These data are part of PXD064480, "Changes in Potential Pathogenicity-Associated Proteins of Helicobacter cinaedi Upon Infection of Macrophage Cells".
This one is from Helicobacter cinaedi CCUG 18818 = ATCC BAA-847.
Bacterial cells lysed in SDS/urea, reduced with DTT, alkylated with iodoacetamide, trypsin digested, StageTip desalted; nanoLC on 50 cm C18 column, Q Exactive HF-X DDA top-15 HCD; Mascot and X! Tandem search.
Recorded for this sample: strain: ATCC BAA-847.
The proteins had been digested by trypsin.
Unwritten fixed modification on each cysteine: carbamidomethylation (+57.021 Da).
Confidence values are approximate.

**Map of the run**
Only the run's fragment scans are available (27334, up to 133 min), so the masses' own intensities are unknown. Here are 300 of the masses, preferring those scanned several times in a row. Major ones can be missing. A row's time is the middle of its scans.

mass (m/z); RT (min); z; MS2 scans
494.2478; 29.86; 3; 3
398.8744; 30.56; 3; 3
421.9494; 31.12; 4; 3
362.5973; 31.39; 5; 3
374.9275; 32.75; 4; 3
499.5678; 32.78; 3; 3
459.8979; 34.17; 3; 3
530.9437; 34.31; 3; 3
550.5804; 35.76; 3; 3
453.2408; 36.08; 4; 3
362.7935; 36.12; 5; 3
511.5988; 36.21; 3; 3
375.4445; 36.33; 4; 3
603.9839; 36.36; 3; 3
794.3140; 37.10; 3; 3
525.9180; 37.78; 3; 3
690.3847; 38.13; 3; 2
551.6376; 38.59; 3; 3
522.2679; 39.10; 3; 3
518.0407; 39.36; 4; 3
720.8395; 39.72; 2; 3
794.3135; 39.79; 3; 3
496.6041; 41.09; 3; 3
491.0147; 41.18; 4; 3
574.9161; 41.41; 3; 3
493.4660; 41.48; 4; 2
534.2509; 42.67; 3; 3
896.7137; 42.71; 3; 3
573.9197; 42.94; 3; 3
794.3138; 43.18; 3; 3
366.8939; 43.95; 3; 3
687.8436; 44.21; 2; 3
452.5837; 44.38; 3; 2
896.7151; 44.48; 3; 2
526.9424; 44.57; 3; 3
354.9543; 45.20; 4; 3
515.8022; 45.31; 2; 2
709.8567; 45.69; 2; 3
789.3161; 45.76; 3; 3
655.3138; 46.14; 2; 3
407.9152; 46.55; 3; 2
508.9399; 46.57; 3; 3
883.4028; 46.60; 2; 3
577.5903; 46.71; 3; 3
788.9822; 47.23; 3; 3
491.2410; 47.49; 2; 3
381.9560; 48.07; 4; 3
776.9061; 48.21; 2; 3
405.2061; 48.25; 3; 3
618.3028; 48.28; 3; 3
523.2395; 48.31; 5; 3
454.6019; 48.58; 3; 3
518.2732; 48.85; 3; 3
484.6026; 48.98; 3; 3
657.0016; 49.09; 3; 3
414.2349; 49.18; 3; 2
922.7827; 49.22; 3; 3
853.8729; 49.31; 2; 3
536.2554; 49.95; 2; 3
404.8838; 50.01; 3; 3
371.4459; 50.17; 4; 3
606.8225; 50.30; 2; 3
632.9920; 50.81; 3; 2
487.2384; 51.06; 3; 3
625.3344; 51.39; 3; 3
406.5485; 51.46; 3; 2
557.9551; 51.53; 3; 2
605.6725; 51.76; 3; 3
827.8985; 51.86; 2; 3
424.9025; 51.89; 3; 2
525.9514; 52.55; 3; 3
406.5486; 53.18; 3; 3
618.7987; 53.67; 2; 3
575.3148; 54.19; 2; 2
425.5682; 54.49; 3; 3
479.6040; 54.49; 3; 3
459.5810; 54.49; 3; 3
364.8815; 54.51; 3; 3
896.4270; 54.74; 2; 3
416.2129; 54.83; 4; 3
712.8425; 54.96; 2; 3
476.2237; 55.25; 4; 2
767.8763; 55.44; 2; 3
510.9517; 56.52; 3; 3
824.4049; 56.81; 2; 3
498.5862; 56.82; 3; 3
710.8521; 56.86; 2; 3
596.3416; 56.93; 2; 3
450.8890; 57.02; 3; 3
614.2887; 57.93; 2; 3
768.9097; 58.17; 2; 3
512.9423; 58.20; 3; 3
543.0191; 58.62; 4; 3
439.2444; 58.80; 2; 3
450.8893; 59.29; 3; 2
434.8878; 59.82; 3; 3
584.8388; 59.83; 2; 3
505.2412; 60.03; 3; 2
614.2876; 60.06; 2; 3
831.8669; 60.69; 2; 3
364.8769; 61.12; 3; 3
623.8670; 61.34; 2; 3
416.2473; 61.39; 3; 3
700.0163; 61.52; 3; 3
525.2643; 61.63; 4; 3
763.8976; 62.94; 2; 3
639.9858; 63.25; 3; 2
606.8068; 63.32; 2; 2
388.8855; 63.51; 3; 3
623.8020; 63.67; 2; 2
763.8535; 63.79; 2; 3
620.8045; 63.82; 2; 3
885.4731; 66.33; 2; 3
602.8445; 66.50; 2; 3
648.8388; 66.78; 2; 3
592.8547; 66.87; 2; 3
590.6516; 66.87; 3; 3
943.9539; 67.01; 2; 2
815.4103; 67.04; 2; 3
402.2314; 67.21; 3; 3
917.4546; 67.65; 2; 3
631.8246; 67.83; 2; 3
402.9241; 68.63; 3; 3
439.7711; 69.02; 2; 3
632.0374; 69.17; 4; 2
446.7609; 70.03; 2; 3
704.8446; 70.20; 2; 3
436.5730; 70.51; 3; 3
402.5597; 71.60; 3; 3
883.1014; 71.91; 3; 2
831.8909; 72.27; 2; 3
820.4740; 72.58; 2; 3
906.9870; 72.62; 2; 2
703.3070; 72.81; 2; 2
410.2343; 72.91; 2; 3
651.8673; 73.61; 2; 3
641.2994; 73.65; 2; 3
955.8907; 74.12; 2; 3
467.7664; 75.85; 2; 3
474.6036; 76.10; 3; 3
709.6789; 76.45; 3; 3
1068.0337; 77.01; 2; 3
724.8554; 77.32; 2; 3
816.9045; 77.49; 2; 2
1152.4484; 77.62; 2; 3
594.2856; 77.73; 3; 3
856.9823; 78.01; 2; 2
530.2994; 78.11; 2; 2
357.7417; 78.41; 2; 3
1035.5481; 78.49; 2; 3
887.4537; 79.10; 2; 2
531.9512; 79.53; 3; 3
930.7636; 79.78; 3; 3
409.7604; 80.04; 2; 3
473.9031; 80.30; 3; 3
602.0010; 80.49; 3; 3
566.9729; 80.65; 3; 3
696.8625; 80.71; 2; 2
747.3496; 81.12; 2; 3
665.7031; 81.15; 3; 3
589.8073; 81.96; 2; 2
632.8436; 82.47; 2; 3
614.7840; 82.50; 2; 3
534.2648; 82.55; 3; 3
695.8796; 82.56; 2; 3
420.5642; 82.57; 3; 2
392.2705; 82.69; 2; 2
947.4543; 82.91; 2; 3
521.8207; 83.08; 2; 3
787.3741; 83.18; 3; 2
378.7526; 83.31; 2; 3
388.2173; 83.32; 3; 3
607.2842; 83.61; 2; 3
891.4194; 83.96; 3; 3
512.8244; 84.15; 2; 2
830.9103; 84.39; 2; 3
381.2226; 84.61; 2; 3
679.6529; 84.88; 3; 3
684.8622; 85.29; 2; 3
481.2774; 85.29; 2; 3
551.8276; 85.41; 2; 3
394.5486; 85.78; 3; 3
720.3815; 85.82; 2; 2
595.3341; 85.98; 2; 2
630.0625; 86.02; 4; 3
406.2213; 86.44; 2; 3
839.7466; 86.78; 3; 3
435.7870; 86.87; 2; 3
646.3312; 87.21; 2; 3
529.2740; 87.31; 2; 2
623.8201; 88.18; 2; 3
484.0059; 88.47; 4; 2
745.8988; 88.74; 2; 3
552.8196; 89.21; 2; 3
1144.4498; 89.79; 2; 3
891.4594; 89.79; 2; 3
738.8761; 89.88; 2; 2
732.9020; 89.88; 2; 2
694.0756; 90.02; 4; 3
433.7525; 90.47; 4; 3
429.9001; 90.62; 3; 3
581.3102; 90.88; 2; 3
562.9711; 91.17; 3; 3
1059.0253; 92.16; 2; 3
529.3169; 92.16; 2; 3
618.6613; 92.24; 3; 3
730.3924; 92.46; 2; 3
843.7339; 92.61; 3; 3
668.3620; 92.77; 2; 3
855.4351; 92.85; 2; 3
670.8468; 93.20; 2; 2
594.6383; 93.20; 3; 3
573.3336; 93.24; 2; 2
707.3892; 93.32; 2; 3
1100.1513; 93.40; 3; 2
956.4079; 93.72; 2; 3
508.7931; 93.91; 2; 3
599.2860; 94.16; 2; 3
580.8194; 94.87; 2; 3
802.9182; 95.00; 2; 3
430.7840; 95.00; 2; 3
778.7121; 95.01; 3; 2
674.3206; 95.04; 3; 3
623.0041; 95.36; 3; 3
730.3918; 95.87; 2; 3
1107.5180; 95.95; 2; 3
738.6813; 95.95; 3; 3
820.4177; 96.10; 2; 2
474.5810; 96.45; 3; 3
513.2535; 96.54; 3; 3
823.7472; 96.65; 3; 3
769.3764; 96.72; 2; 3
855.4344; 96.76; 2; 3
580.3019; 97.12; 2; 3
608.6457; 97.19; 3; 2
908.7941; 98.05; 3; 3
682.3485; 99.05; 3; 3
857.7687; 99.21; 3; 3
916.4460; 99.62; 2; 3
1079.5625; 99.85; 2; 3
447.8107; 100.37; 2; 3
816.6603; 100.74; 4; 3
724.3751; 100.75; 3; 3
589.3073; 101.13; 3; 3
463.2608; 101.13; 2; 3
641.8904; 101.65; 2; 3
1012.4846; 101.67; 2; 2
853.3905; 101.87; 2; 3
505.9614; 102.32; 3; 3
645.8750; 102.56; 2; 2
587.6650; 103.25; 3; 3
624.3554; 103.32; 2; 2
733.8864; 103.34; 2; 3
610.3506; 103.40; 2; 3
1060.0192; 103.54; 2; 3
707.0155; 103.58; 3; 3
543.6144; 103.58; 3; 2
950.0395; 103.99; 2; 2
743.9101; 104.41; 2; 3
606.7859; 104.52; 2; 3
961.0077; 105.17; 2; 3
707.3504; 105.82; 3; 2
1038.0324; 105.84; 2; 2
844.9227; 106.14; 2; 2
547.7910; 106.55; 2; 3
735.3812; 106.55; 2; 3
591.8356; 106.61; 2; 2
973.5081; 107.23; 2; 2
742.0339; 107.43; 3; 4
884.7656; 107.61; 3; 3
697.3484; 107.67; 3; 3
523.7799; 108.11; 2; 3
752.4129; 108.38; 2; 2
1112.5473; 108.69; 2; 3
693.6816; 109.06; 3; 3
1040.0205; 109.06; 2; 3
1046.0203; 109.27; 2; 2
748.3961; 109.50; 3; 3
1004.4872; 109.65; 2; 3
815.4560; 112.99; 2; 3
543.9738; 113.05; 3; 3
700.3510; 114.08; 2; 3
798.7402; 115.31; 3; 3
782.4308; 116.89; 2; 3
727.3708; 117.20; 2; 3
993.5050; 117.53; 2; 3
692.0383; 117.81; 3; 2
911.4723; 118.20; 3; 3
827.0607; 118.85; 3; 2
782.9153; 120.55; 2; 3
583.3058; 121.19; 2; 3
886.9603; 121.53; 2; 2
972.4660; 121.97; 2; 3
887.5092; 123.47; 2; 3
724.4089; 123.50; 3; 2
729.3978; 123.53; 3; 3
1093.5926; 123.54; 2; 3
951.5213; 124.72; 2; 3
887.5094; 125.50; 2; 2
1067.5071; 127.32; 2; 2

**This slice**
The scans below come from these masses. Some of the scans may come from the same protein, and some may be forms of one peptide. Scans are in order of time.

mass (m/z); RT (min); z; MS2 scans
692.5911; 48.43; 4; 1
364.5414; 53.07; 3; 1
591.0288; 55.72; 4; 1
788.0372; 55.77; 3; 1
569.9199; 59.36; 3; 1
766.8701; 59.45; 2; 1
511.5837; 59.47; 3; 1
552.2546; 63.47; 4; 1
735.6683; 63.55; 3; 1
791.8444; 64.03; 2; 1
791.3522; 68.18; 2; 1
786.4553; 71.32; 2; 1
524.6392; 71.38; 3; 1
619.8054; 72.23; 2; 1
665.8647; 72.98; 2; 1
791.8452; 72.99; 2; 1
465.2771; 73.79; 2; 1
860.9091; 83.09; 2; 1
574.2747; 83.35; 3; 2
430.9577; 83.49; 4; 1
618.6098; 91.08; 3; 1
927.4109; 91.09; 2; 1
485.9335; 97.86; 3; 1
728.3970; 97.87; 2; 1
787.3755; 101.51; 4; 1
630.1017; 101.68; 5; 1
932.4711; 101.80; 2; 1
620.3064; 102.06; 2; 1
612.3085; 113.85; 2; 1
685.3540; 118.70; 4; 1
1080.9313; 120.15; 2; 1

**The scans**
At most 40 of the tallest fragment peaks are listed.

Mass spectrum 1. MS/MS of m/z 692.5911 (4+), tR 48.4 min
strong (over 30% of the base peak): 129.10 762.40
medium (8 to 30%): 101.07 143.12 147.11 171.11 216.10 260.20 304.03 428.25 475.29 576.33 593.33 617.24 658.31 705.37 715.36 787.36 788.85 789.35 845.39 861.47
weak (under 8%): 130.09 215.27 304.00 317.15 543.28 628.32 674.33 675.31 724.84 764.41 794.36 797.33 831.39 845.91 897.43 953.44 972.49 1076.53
Peak identities: nothing assigned
Top candidate: none found

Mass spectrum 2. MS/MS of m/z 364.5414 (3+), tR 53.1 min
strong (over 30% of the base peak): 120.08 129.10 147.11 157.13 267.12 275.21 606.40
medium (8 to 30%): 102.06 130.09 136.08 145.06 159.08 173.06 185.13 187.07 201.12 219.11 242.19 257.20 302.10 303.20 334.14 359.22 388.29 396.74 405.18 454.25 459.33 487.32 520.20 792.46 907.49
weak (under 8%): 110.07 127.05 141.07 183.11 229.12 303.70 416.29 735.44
Peak identities:
ion	m/z
y1 +K	147.11
y2 +K	275.21
y3 +I	388.29
y4 +A	459.33
y5 +F	606.40
y5++	303.70
y6 +E	735.44
y7 +G	792.46
y7++	396.74
y8 +D	907.49
y8++	454.25
b2 +AL	185.13
y1-H2O	129.10
y1-NH3	130.09
y2-H2O	257.20
y6-H2O++	359.22
a2	157.13
int. DG-CO	145.06
int. GE-CO	159.08
int. DG	173.06
int. GE	187.07
int. LD-CO	201.12
int. FA	219.11
int. LD	229.12
int. IK	242.19
int. DGE	302.10
int. GEF	334.14
int. GEFA	405.18
immonium E	102.06
immonium F	120.08
Top candidate: ALDGEFAIKK
Estimated confidence: 99%
Could also be: none
Source protein: DUF306 domain-containing protein (HCBAA847_1107, A0AAI8MN45)

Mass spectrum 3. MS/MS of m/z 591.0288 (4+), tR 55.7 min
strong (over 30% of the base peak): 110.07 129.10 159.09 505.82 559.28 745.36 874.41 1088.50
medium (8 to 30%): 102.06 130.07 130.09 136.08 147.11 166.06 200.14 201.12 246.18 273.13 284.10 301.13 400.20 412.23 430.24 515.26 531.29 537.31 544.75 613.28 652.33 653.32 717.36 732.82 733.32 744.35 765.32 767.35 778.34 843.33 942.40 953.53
Peak identities:
ion	m/z
y1 +K	147.11
y2 +V	246.18
y4 +YQ	537.31
y5 +D	652.33
y6 +D	767.35
y9 +PSH	1088.50
y9++	544.75
y10++ +H	613.28
y12++ +VY	744.35
b4	430.24
b5 +E	559.28
b6 +W	745.36
b7 +E	874.41
y1-H2O	129.10
y1-NH3	130.09
b4-H2O	412.23
a5	531.29
int. YH-CO	273.13
int. YH	301.13
int. VYH	400.20
immonium E	102.06
immonium H	110.07
immonium Y	136.08
immonium W	159.09
Top candidate: RATTEWEVYHPSHDDYQVK
Estimated confidence: 99%
Could also be: none
Source protein: Uncharacterized protein (HCBAA847_0761, A0AAI8MMG8)

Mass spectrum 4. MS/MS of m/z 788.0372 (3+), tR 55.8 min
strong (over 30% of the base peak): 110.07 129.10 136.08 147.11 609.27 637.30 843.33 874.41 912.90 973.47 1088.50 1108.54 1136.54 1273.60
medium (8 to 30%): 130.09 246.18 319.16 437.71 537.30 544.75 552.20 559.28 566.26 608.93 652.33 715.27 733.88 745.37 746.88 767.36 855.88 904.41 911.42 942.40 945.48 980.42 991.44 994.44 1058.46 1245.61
Peak identities:
ion	m/z
y1 +K	147.11
y2 +V	246.18
y4 +YQ	537.30
y5 +D	652.33
y6 +D	767.36
y7 +H	904.41
y8 +S	991.44
y9 +P	1088.50
y9++	544.75
b5	559.28
b6 +W	745.37
b7 +E	874.41
b7++	437.71
b8 +V	973.47
b9 +Y	1136.54
b10 +H	1273.60
b10++	637.30
b15++	912.90
b16++ +Y	994.44
b17++ +Q	1058.46
y1-H2O	129.10
y1-NH3	130.09
a8	945.48
a9	1108.54
a10	1245.61
int. PSHDD	552.20
int. PSHDDY	715.27
immonium H	110.07
immonium Y	136.08
Top candidate: RATTEWEVYHPSHDDYQVK picked at isotope +1
Estimated confidence: 99%
Could also be: none
Source protein: Uncharacterized protein (HCBAA847_0761, A0AAI8MMG8)

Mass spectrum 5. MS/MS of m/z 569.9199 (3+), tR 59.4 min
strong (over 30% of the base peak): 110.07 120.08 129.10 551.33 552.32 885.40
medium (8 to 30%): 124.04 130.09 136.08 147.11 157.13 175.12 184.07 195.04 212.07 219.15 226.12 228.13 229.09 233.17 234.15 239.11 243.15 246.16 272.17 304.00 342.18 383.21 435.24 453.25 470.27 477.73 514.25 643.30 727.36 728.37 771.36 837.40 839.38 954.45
Peak identities: nothing assigned
Top candidate: unassigned

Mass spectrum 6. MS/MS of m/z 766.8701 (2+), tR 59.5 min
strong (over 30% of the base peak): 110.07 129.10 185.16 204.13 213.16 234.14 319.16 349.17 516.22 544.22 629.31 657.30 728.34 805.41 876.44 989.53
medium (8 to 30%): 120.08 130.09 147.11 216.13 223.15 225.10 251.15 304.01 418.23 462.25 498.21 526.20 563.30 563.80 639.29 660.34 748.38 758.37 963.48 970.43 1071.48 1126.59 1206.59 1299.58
Peak identities:
ion	m/z
y1 +K	147.11
y2 +S	234.14
y3 +D	349.17
y4 +L	462.25
y5 +T	563.30
y8 +GGA	748.38
y9 +G	805.41
y10 +A	876.44
y11 +L	989.53
y12 +H	1126.59
y12++	563.80
b5	544.22
b6 +L	657.30
b7 +A	728.34
b11	970.43
b12 +T	1071.48
b14 +LD	1299.58
y1-H2O	129.10
y1-NH3	130.09
y2-H2O	216.13
b5-H2O	526.20
b6-H2O	639.29
a5	516.22
a6	629.31
int. HL-CO	223.15
int. SH	225.10
int. HL	251.15
immonium H	110.07
immonium F	120.08
Top candidate: GDFSHLAGGGATLDSK
Estimated confidence: 99%
Could also be: none
Source protein: Uncharacterized protein (HCBAA847_0761, A0AAI8MMG8)

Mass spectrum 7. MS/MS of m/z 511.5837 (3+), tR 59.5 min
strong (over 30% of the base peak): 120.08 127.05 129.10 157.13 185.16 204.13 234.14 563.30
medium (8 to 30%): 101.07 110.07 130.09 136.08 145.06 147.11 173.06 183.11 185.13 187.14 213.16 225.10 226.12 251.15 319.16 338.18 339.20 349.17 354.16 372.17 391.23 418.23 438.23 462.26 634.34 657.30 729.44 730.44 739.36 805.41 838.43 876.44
Same neutral mass as scan 6, in a different charge state and at about the same time. Shared peaks include scan 6's b6, y1, y2, y3, y4, y5, y9 and y10.
Peak identities:
ion	m/z
y1 +K	147.11
y2 +S	234.14
y3 +D	349.17
y4 +L	462.26
y5 +T	563.30
y6 +A	634.34
y9 +GGG	805.41
y10 +A	876.44
b2 +GD	173.06
b6	657.30
y1-H2O	129.10
y1-NH3	130.09
a2	145.06
int. SHL	338.18
int. FSH-H2O	354.16
int. FSH	372.17
immonium H	110.07
immonium F	120.08
Top candidate: GDFSHLAGGGATLDSK
Estimated confidence: 99%
Could also be: none
Source protein: Uncharacterized protein (HCBAA847_0761, A0AAI8MMG8)

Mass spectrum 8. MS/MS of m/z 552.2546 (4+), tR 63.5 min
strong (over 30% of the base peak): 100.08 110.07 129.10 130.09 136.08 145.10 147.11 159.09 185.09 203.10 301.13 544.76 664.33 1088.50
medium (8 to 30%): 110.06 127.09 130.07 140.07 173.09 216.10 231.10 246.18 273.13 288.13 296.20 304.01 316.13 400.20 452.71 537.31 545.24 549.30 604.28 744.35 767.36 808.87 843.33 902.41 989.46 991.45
Peak identities:
ion	m/z
y1 +K	147.11
y2 +V	246.18
y4 +YQ	537.31
y6 +DD	767.36
y7++ +H	452.71
y8 +S	991.45
y9 +P	1088.50
y9++	544.76
y12++ +VYH	744.35
y13++ +E	808.87
b2 +AT	173.09
y1-H2O	129.10
y1-NH3	130.09
y10-H2O++	604.28
a2	145.10
int. PS	185.09
int. TT	203.10
int. TE	231.10
int. YH-CO	273.13
int. EW-CO	288.13
int. YH	301.13
int. EW	316.13
int. VYH	400.20
immonium H	110.07
immonium Y	136.08
immonium W	159.09
Top candidate: ATTEWEVYHPSHDDYQVK picked at isotope +1
Estimated confidence: 99%
Could also be: none
Source protein: Uncharacterized protein (HCBAA847_0761, A0AAI8MMG8)

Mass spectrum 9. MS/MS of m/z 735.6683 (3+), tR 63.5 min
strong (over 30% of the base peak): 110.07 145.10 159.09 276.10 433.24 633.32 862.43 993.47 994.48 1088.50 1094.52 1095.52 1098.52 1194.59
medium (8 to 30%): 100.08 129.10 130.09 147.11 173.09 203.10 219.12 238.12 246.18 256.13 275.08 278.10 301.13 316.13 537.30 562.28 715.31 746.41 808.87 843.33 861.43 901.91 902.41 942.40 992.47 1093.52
Relative to scan 3, the neutral mass is about 156.10 Da lighter. Shared peaks include that scan's y1, y2, y4 and y9.
Peak identities:
ion	m/z
y1 +K	147.11
y2 +V	246.18
y4 +YQ	537.30
y9	1088.50
y13++	808.87
y14++ +W	901.91
b2 +AT	173.09
y1-H2O	129.10
y1-NH3	130.09
b3-H2O	256.13
a2	145.10
immonium H	110.07
immonium W	159.09
y14++ isotope	902.41
Top candidate: ATTEWEVYHPSHDDYQVK
Estimated confidence: 90%
Could also be: none
Source protein: Uncharacterized protein (HCBAA847_0761, A0AAI8MMG8)
Further peaks fit a co-eluting peptide: GAM[Oxidation]VTMDIAESAQK/2 at m/z 734.35, with b3 276.10, y4 433.24, y5 562.28, y6 633.32, y8 861.43, y9 992.47, y10 1093.52

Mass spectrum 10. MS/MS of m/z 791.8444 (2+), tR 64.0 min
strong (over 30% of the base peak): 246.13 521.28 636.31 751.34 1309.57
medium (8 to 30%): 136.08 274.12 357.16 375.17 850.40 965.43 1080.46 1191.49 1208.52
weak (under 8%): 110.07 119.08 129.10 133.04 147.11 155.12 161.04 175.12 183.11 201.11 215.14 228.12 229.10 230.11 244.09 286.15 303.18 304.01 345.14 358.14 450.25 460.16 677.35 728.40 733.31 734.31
Peak identities:
ion	m/z
y1 +R	175.12
y2 +Q	303.18
y3 +F	450.25
y4 +A	521.28
y5 +D	636.31
y6 +N[Deamidated]	751.34
y7 +V	850.40
y8 +D	965.43
y9 +D	1080.46
y10 +Q	1208.52
y11 +T	1309.57
b2 +CI	274.12
b3 +T	375.17
y2-NH3	286.15
y6-NH3	734.31
y10-NH3	1191.49
b3-H2O	357.16
a1	133.04
a2	246.13
int. IT	215.14
int. TQ	230.11
int. QD	244.09
int. TQD	345.14
int. TQDD	460.16
Top candidate: CITQDDVN[Deamidated]DAFQR
Estimated confidence: 99%
Could also be: none
Source protein: Uncharacterized protein (HCBAA847_0761, A0AAI8MMG8)

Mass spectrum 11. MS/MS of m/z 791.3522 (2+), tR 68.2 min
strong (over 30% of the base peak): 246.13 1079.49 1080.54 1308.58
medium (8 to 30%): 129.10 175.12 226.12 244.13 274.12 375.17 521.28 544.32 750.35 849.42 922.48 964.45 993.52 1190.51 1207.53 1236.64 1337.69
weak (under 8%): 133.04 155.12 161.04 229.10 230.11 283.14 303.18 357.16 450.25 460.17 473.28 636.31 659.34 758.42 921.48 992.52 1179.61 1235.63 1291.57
Relative to scan 10, the neutral mass is about 0.98 Da lighter. Shared peaks include that scan's b2, b3, y1, y2, y3, y4 and y5. Moved by the same mass: scan 10's y6 to 750.35, y7 to 849.42, y8 to 964.45, y10 to 1207.53, y11 to 1308.58.
Peak identities:
ion	m/z
y1 +R	175.12
y2 +Q	303.18
y3 +F	450.25
y4 +A	521.28
y5 +D	636.31
y6 +N	750.35
y7 +V	849.42
y8 +D	964.45
y10 +QD	1207.53
y11 +T	1308.58
b2 +CI	274.12
b3 +T	375.17
y10-NH3	1190.51
b3-H2O	357.16
a1	133.04
a2	246.13
int. TQ	230.11
int. TQDD	460.17
Top candidate: CITQDDVNDAFQR
Estimated confidence: 99%
Could also be: none
Source protein: Uncharacterized protein (HCBAA847_0761, A0AAI8MMG8)

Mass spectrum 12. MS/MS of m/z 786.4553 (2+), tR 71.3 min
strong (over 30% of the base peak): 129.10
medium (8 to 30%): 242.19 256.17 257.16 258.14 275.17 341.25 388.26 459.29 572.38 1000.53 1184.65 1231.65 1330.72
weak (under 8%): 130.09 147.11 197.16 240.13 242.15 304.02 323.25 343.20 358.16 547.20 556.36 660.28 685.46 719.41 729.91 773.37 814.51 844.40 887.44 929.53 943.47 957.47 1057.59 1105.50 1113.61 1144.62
Peak identities:
ion	m/z
y1 +K	147.11
y2 +Q	275.17
y3 +L	388.26
y4 +A	459.29
y5 +L	572.38
y6 +I	685.46
y7 +E	814.51
y8 +D	929.53
y9 +Q	1057.59
y10 +S	1144.62
y11 +S	1231.65
y12 +V	1330.72
y13++ +K	729.91
b2 +IK	242.19
b3 +V	341.25
b8	887.44
b9 +I	1000.53
b10 +L	1113.61
b11 +A	1184.65
y1-H2O	129.10
y1-NH3	130.09
y2-H2O	257.16
y2-NH3	258.14
b3-H2O	323.25
int. LQ	242.15
int. DEI	358.16
Top candidate: IKVSSQDEILALQK
Estimated confidence: 99%
Could also be: none
Source protein: Uncharacterized protein (HCBAA847_0761, A0AAI8MMG8)

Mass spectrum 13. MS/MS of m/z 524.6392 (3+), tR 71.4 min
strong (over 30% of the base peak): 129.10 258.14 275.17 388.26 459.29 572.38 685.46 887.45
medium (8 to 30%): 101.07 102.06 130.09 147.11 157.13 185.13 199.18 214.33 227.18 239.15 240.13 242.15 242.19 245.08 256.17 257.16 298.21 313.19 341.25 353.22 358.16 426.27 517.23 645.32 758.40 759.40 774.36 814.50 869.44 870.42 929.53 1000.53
Same neutral mass as scan 12, at another charge and at about the same time. Recurring here: scan 12's y1, y2, y3, y4, y5, y6, y7 and y8.
Peak identities:
ion	m/z
y1 +K	147.11
y2 +Q	275.17
y3 +L	388.26
y4 +A	459.29
y5 +L	572.38
y6 +I	685.46
y7 +E	814.50
y8 +D	929.53
b2 +IK	242.19
b3 +V	341.25
b7	758.40
b8 +E	887.45
b9 +I	1000.53
y1-H2O	129.10
y1-NH3	130.09
y2-H2O	257.16
y2-NH3	258.14
b6-H2O++	313.19
b8-H2O	869.44
b8-NH3	870.42
int. LA-CO	157.13
int. LA	185.13
int. IL-CO	199.18
int. IL	227.18
int. LQ	242.15
int. DE	245.08
int. ILA	298.21
int. DEI	358.16
int. LALQ	426.27
immonium Q	101.07
immonium E	102.06
Top candidate: IKVSSQDEILALQK
Estimated confidence: 99%
Could also be: none
Source protein: Uncharacterized protein (HCBAA847_0761, A0AAI8MMG8)

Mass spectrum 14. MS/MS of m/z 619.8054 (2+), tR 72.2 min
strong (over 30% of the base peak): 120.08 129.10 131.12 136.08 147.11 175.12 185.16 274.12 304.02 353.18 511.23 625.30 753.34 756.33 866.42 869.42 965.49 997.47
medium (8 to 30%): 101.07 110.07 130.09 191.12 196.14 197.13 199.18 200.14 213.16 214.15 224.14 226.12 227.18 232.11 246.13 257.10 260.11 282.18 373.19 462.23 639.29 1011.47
Peak identities:
ion	m/z
y1 +K	147.11
y4 +CGF	511.23
y5 +Q	639.29
y6 +N	753.34
y7 +L	866.42
y8 +V	965.49
b2 +LC	274.12
b3 +V	373.19
y1-H2O	129.10
y1-NH3	130.09
a2	246.13
immonium Q	101.07
immonium F	120.08
Top candidate: LCVLNQCGFK
Estimated confidence: 99%
Could also be: none
Source protein: Thiamine monophosphate kinase (HCBAA847_1041, A0AAI8QH02)

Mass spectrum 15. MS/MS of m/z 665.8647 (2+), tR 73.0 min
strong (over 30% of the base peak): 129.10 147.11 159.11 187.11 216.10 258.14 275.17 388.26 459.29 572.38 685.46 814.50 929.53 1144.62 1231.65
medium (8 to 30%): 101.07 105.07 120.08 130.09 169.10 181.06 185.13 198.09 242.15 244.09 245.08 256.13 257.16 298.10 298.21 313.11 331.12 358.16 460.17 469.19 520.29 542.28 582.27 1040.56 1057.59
Against scan 13, the neutral mass is about 241.18 Da lighter. The peaks in common include scan 13's y1, y2, y3, y4, y5, y6, y7 and y8.
Peak identities:
ion	m/z
y1 +K	147.11
y2 +Q	275.17
y3 +L	388.26
y4 +A	459.29
y5 +L	572.38
y6 +I	685.46
y7 +E	814.50
y8 +D	929.53
y9 +Q	1057.59
y10 +S	1144.62
y11 +S	1231.65
b2 +VS	187.11
y1-H2O	129.10
y1-NH3	130.09
y2-H2O	257.16
y2-NH3	258.14
y9-NH3	1040.56
y9-H2O++	520.29
b2-H2O	169.10
b3-H2O	256.13
a2	159.11
int. LA	185.13
int. SQ-H2O	198.09
int. SQ	216.10
int. LQ	242.15
int. QD	244.09
int. DE	245.08
int. ILA	298.21
int. SQD-H2O	313.11
int. SQD	331.12
int. DEI	358.16
int. SQDE	460.17
immonium Q	101.07
Top candidate: VSSQDEILALQK
Estimated confidence: 99%
Could also be: none
Source protein: Uncharacterized protein (HCBAA847_0761, A0AAI8MMG8)

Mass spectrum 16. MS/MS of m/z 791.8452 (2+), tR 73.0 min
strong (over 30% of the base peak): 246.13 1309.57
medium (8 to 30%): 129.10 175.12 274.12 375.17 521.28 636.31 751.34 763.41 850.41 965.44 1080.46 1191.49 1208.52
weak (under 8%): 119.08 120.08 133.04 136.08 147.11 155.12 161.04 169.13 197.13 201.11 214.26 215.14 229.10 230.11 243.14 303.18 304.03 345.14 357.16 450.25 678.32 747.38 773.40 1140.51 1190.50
The same precursor as scan 10, but 9 min later. Shared peaks include that scan's y4, y5, y6, y7, y8, y9, y10 and y11.
Peak identities:
ion	m/z
y1 +R	175.12
y2 +Q	303.18
y3 +F	450.25
y4 +A	521.28
y5 +D	636.31
y6 +N[Deamidated]	751.34
y7 +V	850.41
y8 +D	965.44
y9 +D	1080.46
y10 +Q	1208.52
y11 +T	1309.57
b2 +CI	274.12
b3 +T	375.17
y10-H2O	1190.50
y10-NH3	1191.49
b3-H2O	357.16
a1	133.04
a2	246.13
int. IT-H2O	197.13
int. IT	215.14
int. TQ	230.11
int. TQD	345.14
immonium F	120.08
Top candidate: CITQDDVN[Deamidated]DAFQR
Estimated confidence: 99%
Could also be: none
Source protein: Uncharacterized protein (HCBAA847_0761, A0AAI8MMG8)

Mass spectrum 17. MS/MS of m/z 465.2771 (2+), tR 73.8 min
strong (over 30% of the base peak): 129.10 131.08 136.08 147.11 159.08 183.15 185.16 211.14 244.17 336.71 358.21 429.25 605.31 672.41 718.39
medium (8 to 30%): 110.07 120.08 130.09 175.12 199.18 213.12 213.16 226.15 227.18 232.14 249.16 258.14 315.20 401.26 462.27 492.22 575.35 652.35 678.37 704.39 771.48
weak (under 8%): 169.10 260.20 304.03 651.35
Peak identities:
ion	m/z
y1 +K	147.11
y2 +P	244.17
y3 +A	315.20
y4 +F	462.27
y5 +L	575.35
y6 +P	672.41
y6++	336.71
y7 +V	771.48
b2 +SA	159.08
b3 +V	258.14
y1-H2O	129.10
y1-NH3	130.09
y2-H2O	226.15
a2	131.08
int. AP	169.10
int. PL-CO	183.15
int. PL	211.14
int. PLF	358.21
int. PLFA	429.25
immonium F	120.08
Top candidate: SAVPLFAPK
Estimated confidence: 99%
Could also be: none
Source protein: Thiamine monophosphate kinase (HCBAA847_1041, A0AAI8QH02)

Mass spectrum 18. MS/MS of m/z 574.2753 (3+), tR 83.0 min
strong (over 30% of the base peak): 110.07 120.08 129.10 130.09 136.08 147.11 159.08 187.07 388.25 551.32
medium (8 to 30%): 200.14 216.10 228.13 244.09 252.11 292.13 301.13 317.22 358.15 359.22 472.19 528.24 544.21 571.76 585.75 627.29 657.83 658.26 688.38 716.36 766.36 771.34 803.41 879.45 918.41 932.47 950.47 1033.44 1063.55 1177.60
Peak identities:
ion	m/z
y1 +K	147.11
y3 +GL	317.22
y4 +A	388.25
y5 +Y	551.32
y6 +H	688.38
y7 +D	803.41
y8 +F	950.47
y9 +I	1063.55
y10 +N	1177.60
y11++ +H	657.83
b2 +DA	187.07
b3 +G	244.09
b5 +YH	544.21
b6 +N	658.26
b7 +I	771.34
b8 +F	918.41
b9 +D	1033.44
b10++ +H	585.75
y1-H2O	129.10
y1-NH3	130.09
y8-H2O	932.47
a2	159.08
a3	216.10
int. NI-CO	200.14
int. NI	228.13
int. HN	252.11
int. AGY	292.13
int. YH	301.13
int. GYH	358.15
int. GYHN	472.19
immonium H	110.07
immonium F	120.08
immonium Y	136.08
Top candidate: DAGYHNIFDHYAGLK
Estimated confidence: 99%
Could also be: none
Source protein: Uncharacterized protein (HCBAA847_0761, A0AAI8MMG8)

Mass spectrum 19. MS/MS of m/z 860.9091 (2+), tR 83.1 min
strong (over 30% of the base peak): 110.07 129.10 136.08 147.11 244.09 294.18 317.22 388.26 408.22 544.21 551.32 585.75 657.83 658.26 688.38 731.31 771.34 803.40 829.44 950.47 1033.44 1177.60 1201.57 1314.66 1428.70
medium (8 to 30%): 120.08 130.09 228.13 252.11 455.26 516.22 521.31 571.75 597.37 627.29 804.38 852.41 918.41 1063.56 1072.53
Same neutral mass as scan 18, at another charge and at about the same time. Recurring here: scan 18's y4, y5, y6, y7, y8, y9, y10 and y11++.
Peak identities:
ion	m/z
y1 +K	147.11
y3 +GL	317.22
y4 +A	388.26
y5 +Y	551.32
y6 +H	688.38
y7 +D	803.40
y8 +F	950.47
y9 +I	1063.56
y10 +N	1177.60
y11 +H	1314.66
y11++	657.83
b3 +DAG	244.09
b5 +YH	544.21
b6 +N	658.26
b7 +I	771.34
b8 +F	918.41
b9 +D	1033.44
b10++ +H	585.75
b13++ +YAG	731.31
y1-H2O	129.10
y1-NH3	130.09
a5	516.22
int. NI	228.13
int. HN	252.11
immonium H	110.07
immonium F	120.08
immonium Y	136.08
Top candidate: DAGYHNIFDHYAGLK
Estimated confidence: 99%
Could also be: none
Source protein: Uncharacterized protein (HCBAA847_0761, A0AAI8MMG8)
Further peaks fit a co-eluting peptide: SREETLLNEEINFK/2 at m/z 861.44, with y2 294.18, y3 408.22, y4 521.31, b7 829.44, b9 1072.53, b10 1201.57, b12 1428.70

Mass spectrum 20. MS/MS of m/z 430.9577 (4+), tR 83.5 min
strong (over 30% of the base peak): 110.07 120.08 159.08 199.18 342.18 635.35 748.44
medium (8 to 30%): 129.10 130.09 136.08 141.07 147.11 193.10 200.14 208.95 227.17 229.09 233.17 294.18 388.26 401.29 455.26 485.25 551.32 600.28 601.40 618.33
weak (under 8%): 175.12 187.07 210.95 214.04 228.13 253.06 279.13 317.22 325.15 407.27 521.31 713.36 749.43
Same neutral mass as scan 19, in a different charge state and at about the same time. Shared peaks include that scan's y1, y3, y4 and y5.
Peak identities:
ion	m/z
y1 +K	147.11
y3 +GL	317.22
y4 +A	388.26
y5 +Y	551.32
b2 +DA	187.07
y1-H2O	129.10
y1-NH3	130.09
a2	159.08
immonium H	110.07
immonium F	120.08
immonium Y	136.08
Top candidate: DAGYHNIFDHYAGLK
Estimated confidence: 90%
Could also be: none
Source protein: Uncharacterized protein (HCBAA847_0761, A0AAI8MMG8)
Further peaks fit a co-eluting peptide: LLNNLFK/2 at m/z 431.26, with b2 227.17, y2 294.18, y3 407.27, b4 455.26, y4 521.31, y5 635.35, y6 748.44

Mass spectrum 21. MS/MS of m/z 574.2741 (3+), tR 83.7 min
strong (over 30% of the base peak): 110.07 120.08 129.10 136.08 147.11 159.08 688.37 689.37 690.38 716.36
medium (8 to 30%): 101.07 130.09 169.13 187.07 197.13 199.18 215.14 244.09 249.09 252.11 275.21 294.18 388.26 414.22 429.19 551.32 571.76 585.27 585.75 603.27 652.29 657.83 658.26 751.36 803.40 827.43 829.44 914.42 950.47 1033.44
The same neutral mass as scan 20, at another charge and at about the same time. Shared peaks include scan 20's b2, y1, y4 and y5.
Peak identities:
ion	m/z
y1 +K	147.11
y4 +AGL	388.26
y5 +Y	551.32
y6 +H	688.37
y7 +D	803.40
y8 +F	950.47
y11++ +HNI	657.83
b2 +DA	187.07
b3 +G	244.09
b6 +YHN	658.26
b9 +IFD	1033.44
b10++ +H	585.75
y1-H2O	129.10
y1-NH3	130.09
a2	159.08
int. HN	252.11
int. AGYH	429.19
immonium H	110.07
immonium F	120.08
immonium Y	136.08
Top candidate: DAGYHNIFDHYAGLK
Estimated confidence: 99%
Could also be: none
Source protein: Uncharacterized protein (HCBAA847_0761, A0AAI8MMG8)

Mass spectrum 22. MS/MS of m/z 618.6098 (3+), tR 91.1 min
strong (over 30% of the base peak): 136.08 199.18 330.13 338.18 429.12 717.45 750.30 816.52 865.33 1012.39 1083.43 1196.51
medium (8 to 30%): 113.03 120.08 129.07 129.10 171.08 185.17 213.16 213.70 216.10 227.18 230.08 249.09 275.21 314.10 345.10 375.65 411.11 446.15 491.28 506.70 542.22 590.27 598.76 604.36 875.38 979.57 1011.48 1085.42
Peak identities:
ion	m/z
y2 +YR	338.18
y4 +HD	590.27
y5 +C	750.30
y5++	375.65
y6 +D	865.33
y7 +F	1012.39
y7++	506.70
y8 +A	1083.43
y8++	542.22
y9 +L	1196.51
y9++	598.76
b2 +TN	216.10
b4 +DD	446.15
b3-NH3	314.10
b4-NH3	429.12
int. VI-CO	185.17
int. IL-CO	199.18
int. VI	213.16
int. IL	227.18
int. ND	230.08
int. DDV	330.13
int. NDD	345.10
immonium F	120.08
immonium Y	136.08
Top candidate: TNDDVILAFDCHDYR
Estimated confidence: 99%
Could also be: none
Source protein: Uncharacterized protein (HCBAA847_0761, A0AAI8MMG8)
Further peaks fit a co-eluting peptide: M[Oxidation]TAQLENAYVLLTDKK/3 at m/z 618.66, with b2 249.09, y2 275.21, y4 491.28, y5 604.36, y6 717.45, y7 816.52

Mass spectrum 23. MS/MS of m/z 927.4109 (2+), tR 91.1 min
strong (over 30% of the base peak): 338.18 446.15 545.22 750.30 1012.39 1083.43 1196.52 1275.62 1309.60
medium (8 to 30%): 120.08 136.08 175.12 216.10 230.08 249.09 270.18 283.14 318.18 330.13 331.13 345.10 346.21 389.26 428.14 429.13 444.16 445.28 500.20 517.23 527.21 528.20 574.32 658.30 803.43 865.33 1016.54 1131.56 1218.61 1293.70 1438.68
The same neutral mass as scan 22, at another charge and at about the same time. Shared peaks include that scan's b2, b4, y2, y5, y6, y7, y8 and y9.
Peak identities:
ion	m/z
y1 +R	175.12
y2 +Y	338.18
y5 +CHD	750.30
y6 +D	865.33
y7 +F	1012.39
y8 +A	1083.43
y9 +L	1196.52
y10 +I	1309.60
b2 +TN	216.10
b3 +D	331.13
b4 +D	446.15
b5 +V	545.22
b6 +I	658.30
b4-H2O	428.14
b4-NH3	429.13
b5-H2O	527.21
a5	517.23
int. ND	230.08
int. DDV	330.13
int. NDD	345.10
immonium F	120.08
immonium Y	136.08
Top candidate: TNDDVILAFDCHDYR
Estimated confidence: 99%
Could also be: none
Source protein: Uncharacterized protein (HCBAA847_0761, A0AAI8MMG8)
Further peaks fit a co-eluting peptide: VGLFYGSDGGVTQEVAQK/2 at m/z 927.97, with b3 270.18, y3 346.21, y4 445.28, y7 803.43, y10 1016.54, y11 1131.56, y13 1275.62, y14 1438.68

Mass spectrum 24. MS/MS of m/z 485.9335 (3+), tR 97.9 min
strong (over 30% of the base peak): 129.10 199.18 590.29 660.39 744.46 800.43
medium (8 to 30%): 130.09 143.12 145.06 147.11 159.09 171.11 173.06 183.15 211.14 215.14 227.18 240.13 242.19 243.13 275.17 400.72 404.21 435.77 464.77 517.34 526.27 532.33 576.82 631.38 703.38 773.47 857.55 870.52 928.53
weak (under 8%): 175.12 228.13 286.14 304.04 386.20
Peak identities:
ion	m/z
y1 +K	147.11
y3 +GA	275.17
y4 +E	404.21
y5 +W	590.29
y6 +I	703.38
y7 +P	800.43
y7++	400.72
y8 +K	928.53
y8++	464.77
b2 +DG	173.06
b3 +L	286.14
y1-H2O	129.10
y1-NH3	130.09
y4-H2O	386.20
y10-H2O++	576.82
a2	145.06
int. PIWE	526.27
immonium W	159.09
Top candidate: DGLELKPIWEGAK
Estimated confidence: 99%
Could also be: none
Source protein: DUF306 domain-containing protein (HCBAA847_1107, A0AAI8MN45)
Further peaks fit a co-eluting peptide: TPLQMLLR/2 at m/z 486.29, with y1 175.12, y4 532.33, y5 660.39, y6 773.47, y7 870.52

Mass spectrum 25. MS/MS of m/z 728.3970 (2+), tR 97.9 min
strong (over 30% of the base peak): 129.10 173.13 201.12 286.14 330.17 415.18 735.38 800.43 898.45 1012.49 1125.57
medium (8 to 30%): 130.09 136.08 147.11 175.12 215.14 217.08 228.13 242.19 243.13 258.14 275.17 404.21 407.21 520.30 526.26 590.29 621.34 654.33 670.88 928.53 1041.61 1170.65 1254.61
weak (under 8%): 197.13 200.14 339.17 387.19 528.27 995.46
Same neutral mass as scan 24, at another charge and at about the same time. Recurring here: that scan's b3, y1, y3, y4, y5, y7 and y8.
Peak identities:
ion	m/z
y1 +K	147.11
y3 +GA	275.17
y4 +E	404.21
y5 +W	590.29
y7 +PI	800.43
y8 +K	928.53
y9 +L	1041.61
y10 +E	1170.65
y12++ +GL	670.88
b3 +DGL	286.14
b4 +E	415.18
b5 +L	528.27
y1-H2O	129.10
y1-NH3	130.09
y2-H2O	200.14
y2-NH3	201.12
y4-NH3	387.19
a3	258.14
int. LE-CO	215.14
int. LK	242.19
int. LE	243.13
int. PIWE	526.26
Top candidate: DGLELKPIWEGAK
Estimated confidence: 99%
Could also be: none
Source protein: DUF306 domain-containing protein (HCBAA847_1107, A0AAI8MN45)
Further peaks fit a co-eluting peptide: SLELNYNTLTMR/2 at m/z 727.87, with y1 175.12, b3 330.17, y3 407.21, y4 520.30, y5 621.34, y6 735.38, y7 898.45, y8 1012.49, y9 1125.57, y10 1254.61

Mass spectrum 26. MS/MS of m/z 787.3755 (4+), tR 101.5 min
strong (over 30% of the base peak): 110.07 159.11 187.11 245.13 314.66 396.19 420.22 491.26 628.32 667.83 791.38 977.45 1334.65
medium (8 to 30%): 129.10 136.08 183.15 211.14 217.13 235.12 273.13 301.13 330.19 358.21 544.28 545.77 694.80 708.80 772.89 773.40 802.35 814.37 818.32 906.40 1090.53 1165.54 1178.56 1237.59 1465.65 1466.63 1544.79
Peak identities:
ion	m/z
y4	420.22
y5 +A	491.26
y6 +H	628.32
y6++	314.66
y7 +Y	791.38
y7++	396.19
y8 +D	906.40
y9 +A	977.45
y10 +I	1090.53
y10++	545.77
y11 +F	1237.59
y12 +P	1334.65
y12++	667.83
y14 +PL	1544.79
y14++	772.89
b2 +SV	187.11
b7	818.32
b12	1465.65
b20++	1178.56
a2	159.11
int. PL-CO	183.15
int. PL	211.14
int. PF-CO	217.13
int. HP	235.12
int. PF	245.13
int. HY-CO	273.13
int. HY	301.13
int. LPF	358.21
int. PFIAD	544.28
immonium H	110.07
immonium Y	136.08
y14++ isotope	773.40
Top candidate: SVTDYDHLSFHYHPLPFIADYHASGTR
Estimated confidence: 99%
Could also be: none
Source protein: Uncharacterized protein (HCBAA847_0761, A0AAI8MMG8)

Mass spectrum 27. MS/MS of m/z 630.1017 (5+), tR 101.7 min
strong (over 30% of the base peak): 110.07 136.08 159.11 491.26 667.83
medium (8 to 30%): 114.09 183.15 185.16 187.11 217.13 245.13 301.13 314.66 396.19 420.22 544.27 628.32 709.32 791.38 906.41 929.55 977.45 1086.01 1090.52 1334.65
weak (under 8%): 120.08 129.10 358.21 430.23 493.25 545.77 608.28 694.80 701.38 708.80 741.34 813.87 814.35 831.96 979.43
The same neutral mass as scan 26, at another charge and at about the same time. Shared peaks include scan 26's y7, y7++, y8, y9, y10, y10++, y12 and y12++.
Peak identities:
ion	m/z
y4	420.22
y5 +A	491.26
y6 +H	628.32
y6++	314.66
y7 +Y	791.38
y7++	396.19
y8 +D	906.41
y9 +A	977.45
y10 +I	1090.52
y10++	545.77
y12 +PF	1334.65
y12++	667.83
b2 +SV	187.11
a2	159.11
int. PF-CO	217.13
int. PF	245.13
int. HY	301.13
int. LPF	358.21
immonium H	110.07
immonium F	120.08
immonium Y	136.08
Top candidate: SVTDYDHLSFHYHPLPFIADYHASGTR
Estimated confidence: 90%
Could also be: none
Source protein: Uncharacterized protein (HCBAA847_0761, A0AAI8MMG8)

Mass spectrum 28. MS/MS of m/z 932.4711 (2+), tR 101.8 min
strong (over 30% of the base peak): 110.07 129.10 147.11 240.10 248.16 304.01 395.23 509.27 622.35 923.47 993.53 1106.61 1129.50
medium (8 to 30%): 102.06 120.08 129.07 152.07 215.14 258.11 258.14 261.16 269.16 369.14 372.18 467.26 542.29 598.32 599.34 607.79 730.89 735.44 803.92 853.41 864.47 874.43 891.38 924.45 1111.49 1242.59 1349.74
Peak identities:
ion	m/z
y1 +K	147.11
y2 +T	248.16
y3 +F	395.23
y4 +N	509.27
y5 +I	622.35
y6 +I	735.44
y7 +E	864.47
y8 +E	993.53
y9 +I	1106.61
y11 +DK	1349.74
y13++ +EQ	803.92
b2 +EQ	258.11
b9	1129.50
b10 +I	1242.59
y1-H2O	129.10
y12-NH3++	730.89
b2-H2O	240.10
b3-H2O	369.14
b7-H2O	853.41
b9-H2O	1111.49
a1	102.06
parent-H2O++	923.47
immonium F	120.08
Top candidate: EQEQDKIEEIINFTK
Estimated confidence: 99%
Could also be: none
Source protein: Pilus (MSHA type) biogenesis protein MshL (HCCG_00766, A0ABN0BAN2)

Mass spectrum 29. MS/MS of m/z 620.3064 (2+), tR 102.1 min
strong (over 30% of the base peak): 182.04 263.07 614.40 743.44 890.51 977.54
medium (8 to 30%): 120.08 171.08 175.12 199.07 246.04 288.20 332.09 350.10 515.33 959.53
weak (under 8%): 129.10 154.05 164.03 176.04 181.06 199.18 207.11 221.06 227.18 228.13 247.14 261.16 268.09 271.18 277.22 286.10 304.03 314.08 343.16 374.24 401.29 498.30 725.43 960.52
Peak identities:
ion	m/z
y1 +R	175.12
y2 +L	288.20
y3 +L	401.29
y4 +N	515.33
y5 +V	614.40
y6 +E	743.44
y7 +F	890.51
y8 +S	977.54
b2 +DM[Oxidation]	263.07
b3 +S	350.10
y2-NH3	271.18
y4-NH3	498.30
y6-H2O	725.43
y8-H2O	959.53
y8-NH3	960.52
b2-CH4SO	199.07
b3-CH4SO	286.10
b3-H2O	332.09
int. LL-CO	199.18
int. LL	227.18
int. NL	228.13
int. EVN	343.16
immonium F	120.08
Top candidate: DM[Oxidation]SFEVNLLR
Estimated confidence: 99%
Could also be: none
Source protein: Uncharacterized protein (HCBAA847_0761, A0AAI8MMG8)

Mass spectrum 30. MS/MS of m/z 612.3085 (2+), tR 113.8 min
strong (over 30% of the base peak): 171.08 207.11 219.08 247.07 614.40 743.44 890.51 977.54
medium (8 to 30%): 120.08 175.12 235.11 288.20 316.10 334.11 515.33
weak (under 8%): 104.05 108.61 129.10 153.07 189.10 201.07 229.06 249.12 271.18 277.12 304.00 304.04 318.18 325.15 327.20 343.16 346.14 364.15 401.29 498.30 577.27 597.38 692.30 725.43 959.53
Relative to scan 29, this peptide measures about 16.00 Da lighter. Shared peaks include that scan's y1, y2, y3, y4, y5, y6, y7 and y8. Moved by the same mass: that scan's b2 to 247.07, b3 to 334.11.
Peak identities:
ion	m/z
y1 +R	175.12
y2 +L	288.20
y3 +L	401.29
y4 +N	515.33
y5 +V	614.40
y6 +E	743.44
y7 +F	890.51
y8 +S	977.54
b2 +DM	247.07
b3 +S	334.11
y2-NH3	271.18
y4-NH3	498.30
y5-NH3	597.38
y6-H2O	725.43
y8-H2O	959.53
b2-H2O	229.06
b3-H2O	316.10
a2	219.08
int. SF-CO	207.11
int. SF	235.11
int. FE-CO	249.12
int. FE	277.12
int. EVN-H2O	325.15
int. VNL	327.20
int. EVN	343.16
int. SFE-H2O	346.14
int. SFE	364.15
immonium M	104.05
immonium F	120.08
Top candidate: DMSFEVNLLR
Estimated confidence: 99%
Could also be: none
Source protein: Uncharacterized protein (HCBAA847_0761, A0AAI8MMG8)

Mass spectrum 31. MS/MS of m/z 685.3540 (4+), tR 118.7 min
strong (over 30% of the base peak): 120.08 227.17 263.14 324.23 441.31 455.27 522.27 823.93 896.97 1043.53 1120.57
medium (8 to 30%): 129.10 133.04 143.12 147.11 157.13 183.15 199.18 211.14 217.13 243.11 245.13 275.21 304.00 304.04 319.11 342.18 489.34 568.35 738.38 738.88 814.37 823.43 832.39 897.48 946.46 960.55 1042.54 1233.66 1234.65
Peak identities: nothing assigned
Top candidate: unidentified

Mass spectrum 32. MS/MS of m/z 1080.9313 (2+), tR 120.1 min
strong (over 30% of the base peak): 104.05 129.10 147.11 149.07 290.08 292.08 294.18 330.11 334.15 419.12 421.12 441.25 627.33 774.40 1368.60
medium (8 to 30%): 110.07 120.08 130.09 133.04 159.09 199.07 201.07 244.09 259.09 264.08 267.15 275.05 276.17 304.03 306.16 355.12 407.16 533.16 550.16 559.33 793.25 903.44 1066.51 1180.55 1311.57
Peak identities:
ion	m/z
y1 +K	147.11
y2 +F	294.18
y3 +F	441.25
y4 +W	627.33
y5 +F	774.40
y6 +E	903.44
y7 +Y	1066.51
y8 +N	1180.55
y9 +M	1311.57
y10 +G	1368.60
b2 +MC	292.08
b3 +E	421.12
b4 +E	550.16
b6 +NE	793.25
y1-H2O	129.10
y1-NH3	130.09
y2-H2O	276.17
a2	264.08
int. EN	244.09
int. EE	259.09
int. CE	290.08
int. FW-CO	306.16
int. FW	334.15
int. NYE	407.16
int. CEE	419.12
int. CEEN	533.16
immonium M	104.05
immonium F	120.08
immonium C(cam)	133.04
immonium W	159.09
Top candidate: MCEENEGMNYEFWFFK
Estimated confidence: 99%
Could also be: none
Source protein: DUF306 domain-containing protein (HCBAA847_1107, A0AAI8MN45)

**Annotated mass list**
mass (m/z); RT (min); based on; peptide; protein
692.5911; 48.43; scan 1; no label; -
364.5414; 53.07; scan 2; ALDGEFAIKK; DUF306 domain-containing protein (A0AAI8MN45)
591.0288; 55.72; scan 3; RATTEWEVYHPSHDDYQVK; Uncharacterized protein (A0AAI8MMG8)
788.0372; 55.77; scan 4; RATTEWEVYHPSHDDYQVK picked at isotope +1; Uncharacterized protein (A0AAI8MMG8)
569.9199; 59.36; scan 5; no label; -
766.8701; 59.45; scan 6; GDFSHLAGGGATLDSK; Uncharacterized protein (A0AAI8MMG8)
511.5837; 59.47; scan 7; GDFSHLAGGGATLDSK; Uncharacterized protein (A0AAI8MMG8)
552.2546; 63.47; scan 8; ATTEWEVYHPSHDDYQVK picked at isotope +1; Uncharacterized protein (A0AAI8MMG8)
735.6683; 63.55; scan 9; ATTEWEVYHPSHDDYQVK; Uncharacterized protein (A0AAI8MMG8)
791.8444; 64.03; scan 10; CITQDDVN[Deamidated]DAFQR; Uncharacterized protein (A0AAI8MMG8)
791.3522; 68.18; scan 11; CITQDDVNDAFQR; Uncharacterized protein (A0AAI8MMG8)
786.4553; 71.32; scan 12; IKVSSQDEILALQK; Uncharacterized protein (A0AAI8MMG8)
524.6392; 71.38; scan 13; IKVSSQDEILALQK; Uncharacterized protein (A0AAI8MMG8)
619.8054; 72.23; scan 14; LCVLNQCGFK; Thiamine monophosphate kinase (A0AAI8QH02)
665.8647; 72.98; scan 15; VSSQDEILALQK; Uncharacterized protein (A0AAI8MMG8)
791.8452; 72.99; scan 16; CITQDDVN[Deamidated]DAFQR; Uncharacterized protein (A0AAI8MMG8)
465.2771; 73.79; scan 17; SAVPLFAPK; Thiamine monophosphate kinase (A0AAI8QH02)
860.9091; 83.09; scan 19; DAGYHNIFDHYAGLK; Uncharacterized protein (A0AAI8MMG8)
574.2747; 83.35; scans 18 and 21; DAGYHNIFDHYAGLK; Uncharacterized protein (A0AAI8MMG8)
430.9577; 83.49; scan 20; DAGYHNIFDHYAGLK; Uncharacterized protein (A0AAI8MMG8)
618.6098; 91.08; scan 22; TNDDVILAFDCHDYR; Uncharacterized protein (A0AAI8MMG8)
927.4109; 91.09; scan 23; TNDDVILAFDCHDYR; Uncharacterized protein (A0AAI8MMG8)
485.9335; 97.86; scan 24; DGLELKPIWEGAK; DUF306 domain-containing protein (A0AAI8MN45)
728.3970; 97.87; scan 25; DGLELKPIWEGAK; DUF306 domain-containing protein (A0AAI8MN45)
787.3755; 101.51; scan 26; SVTDYDHLSFHYHPLPFIADYHASGTR; Uncharacterized protein (A0AAI8MMG8)
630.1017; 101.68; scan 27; SVTDYDHLSFHYHPLPFIADYHASGTR; Uncharacterized protein (A0AAI8MMG8)
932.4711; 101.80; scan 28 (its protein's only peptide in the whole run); EQEQDKIEEIINFTK; Pilus (MSHA type) biogenesis protein MshL (A0ABN0BAN2) (rests on one peptide)
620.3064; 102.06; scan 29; DM[Oxidation]SFEVNLLR; Uncharacterized protein (A0AAI8MMG8)
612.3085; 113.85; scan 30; DMSFEVNLLR; Uncharacterized protein (A0AAI8MMG8)
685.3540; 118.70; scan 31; no label; -
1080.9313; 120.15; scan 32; MCEENEGMNYEFWFFK; DUF306 domain-containing protein (A0AAI8MN45)

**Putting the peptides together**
- Scans 2, 24, 25 and 32: 3 peptides of DUF306 domain-containing protein (HCBAA847_1107, A0AAI8MN45). These scans cover residues 52-64 and 107-132 of its 149 residues.
- Scans 3, 4, 6, 7, 8, 9, 10, 11, 12, 13, 15, 16, 18, 19, 20, 21, 22, 23, 26, 27, 29 and 30: 10 peptides of Uncharacterized protein (HCBAA847_0761, A0AAI8MMG8). These scans cover residues 35-64, 132-173, 245-263, 282-294 and 298-322 of its 455 residues.
- Scans 14 and 17: 2 peptides of Thiamine monophosphate kinase (HCBAA847_1041, A0AAI8QH02). These scans cover residues 278-296 of its 352 residues.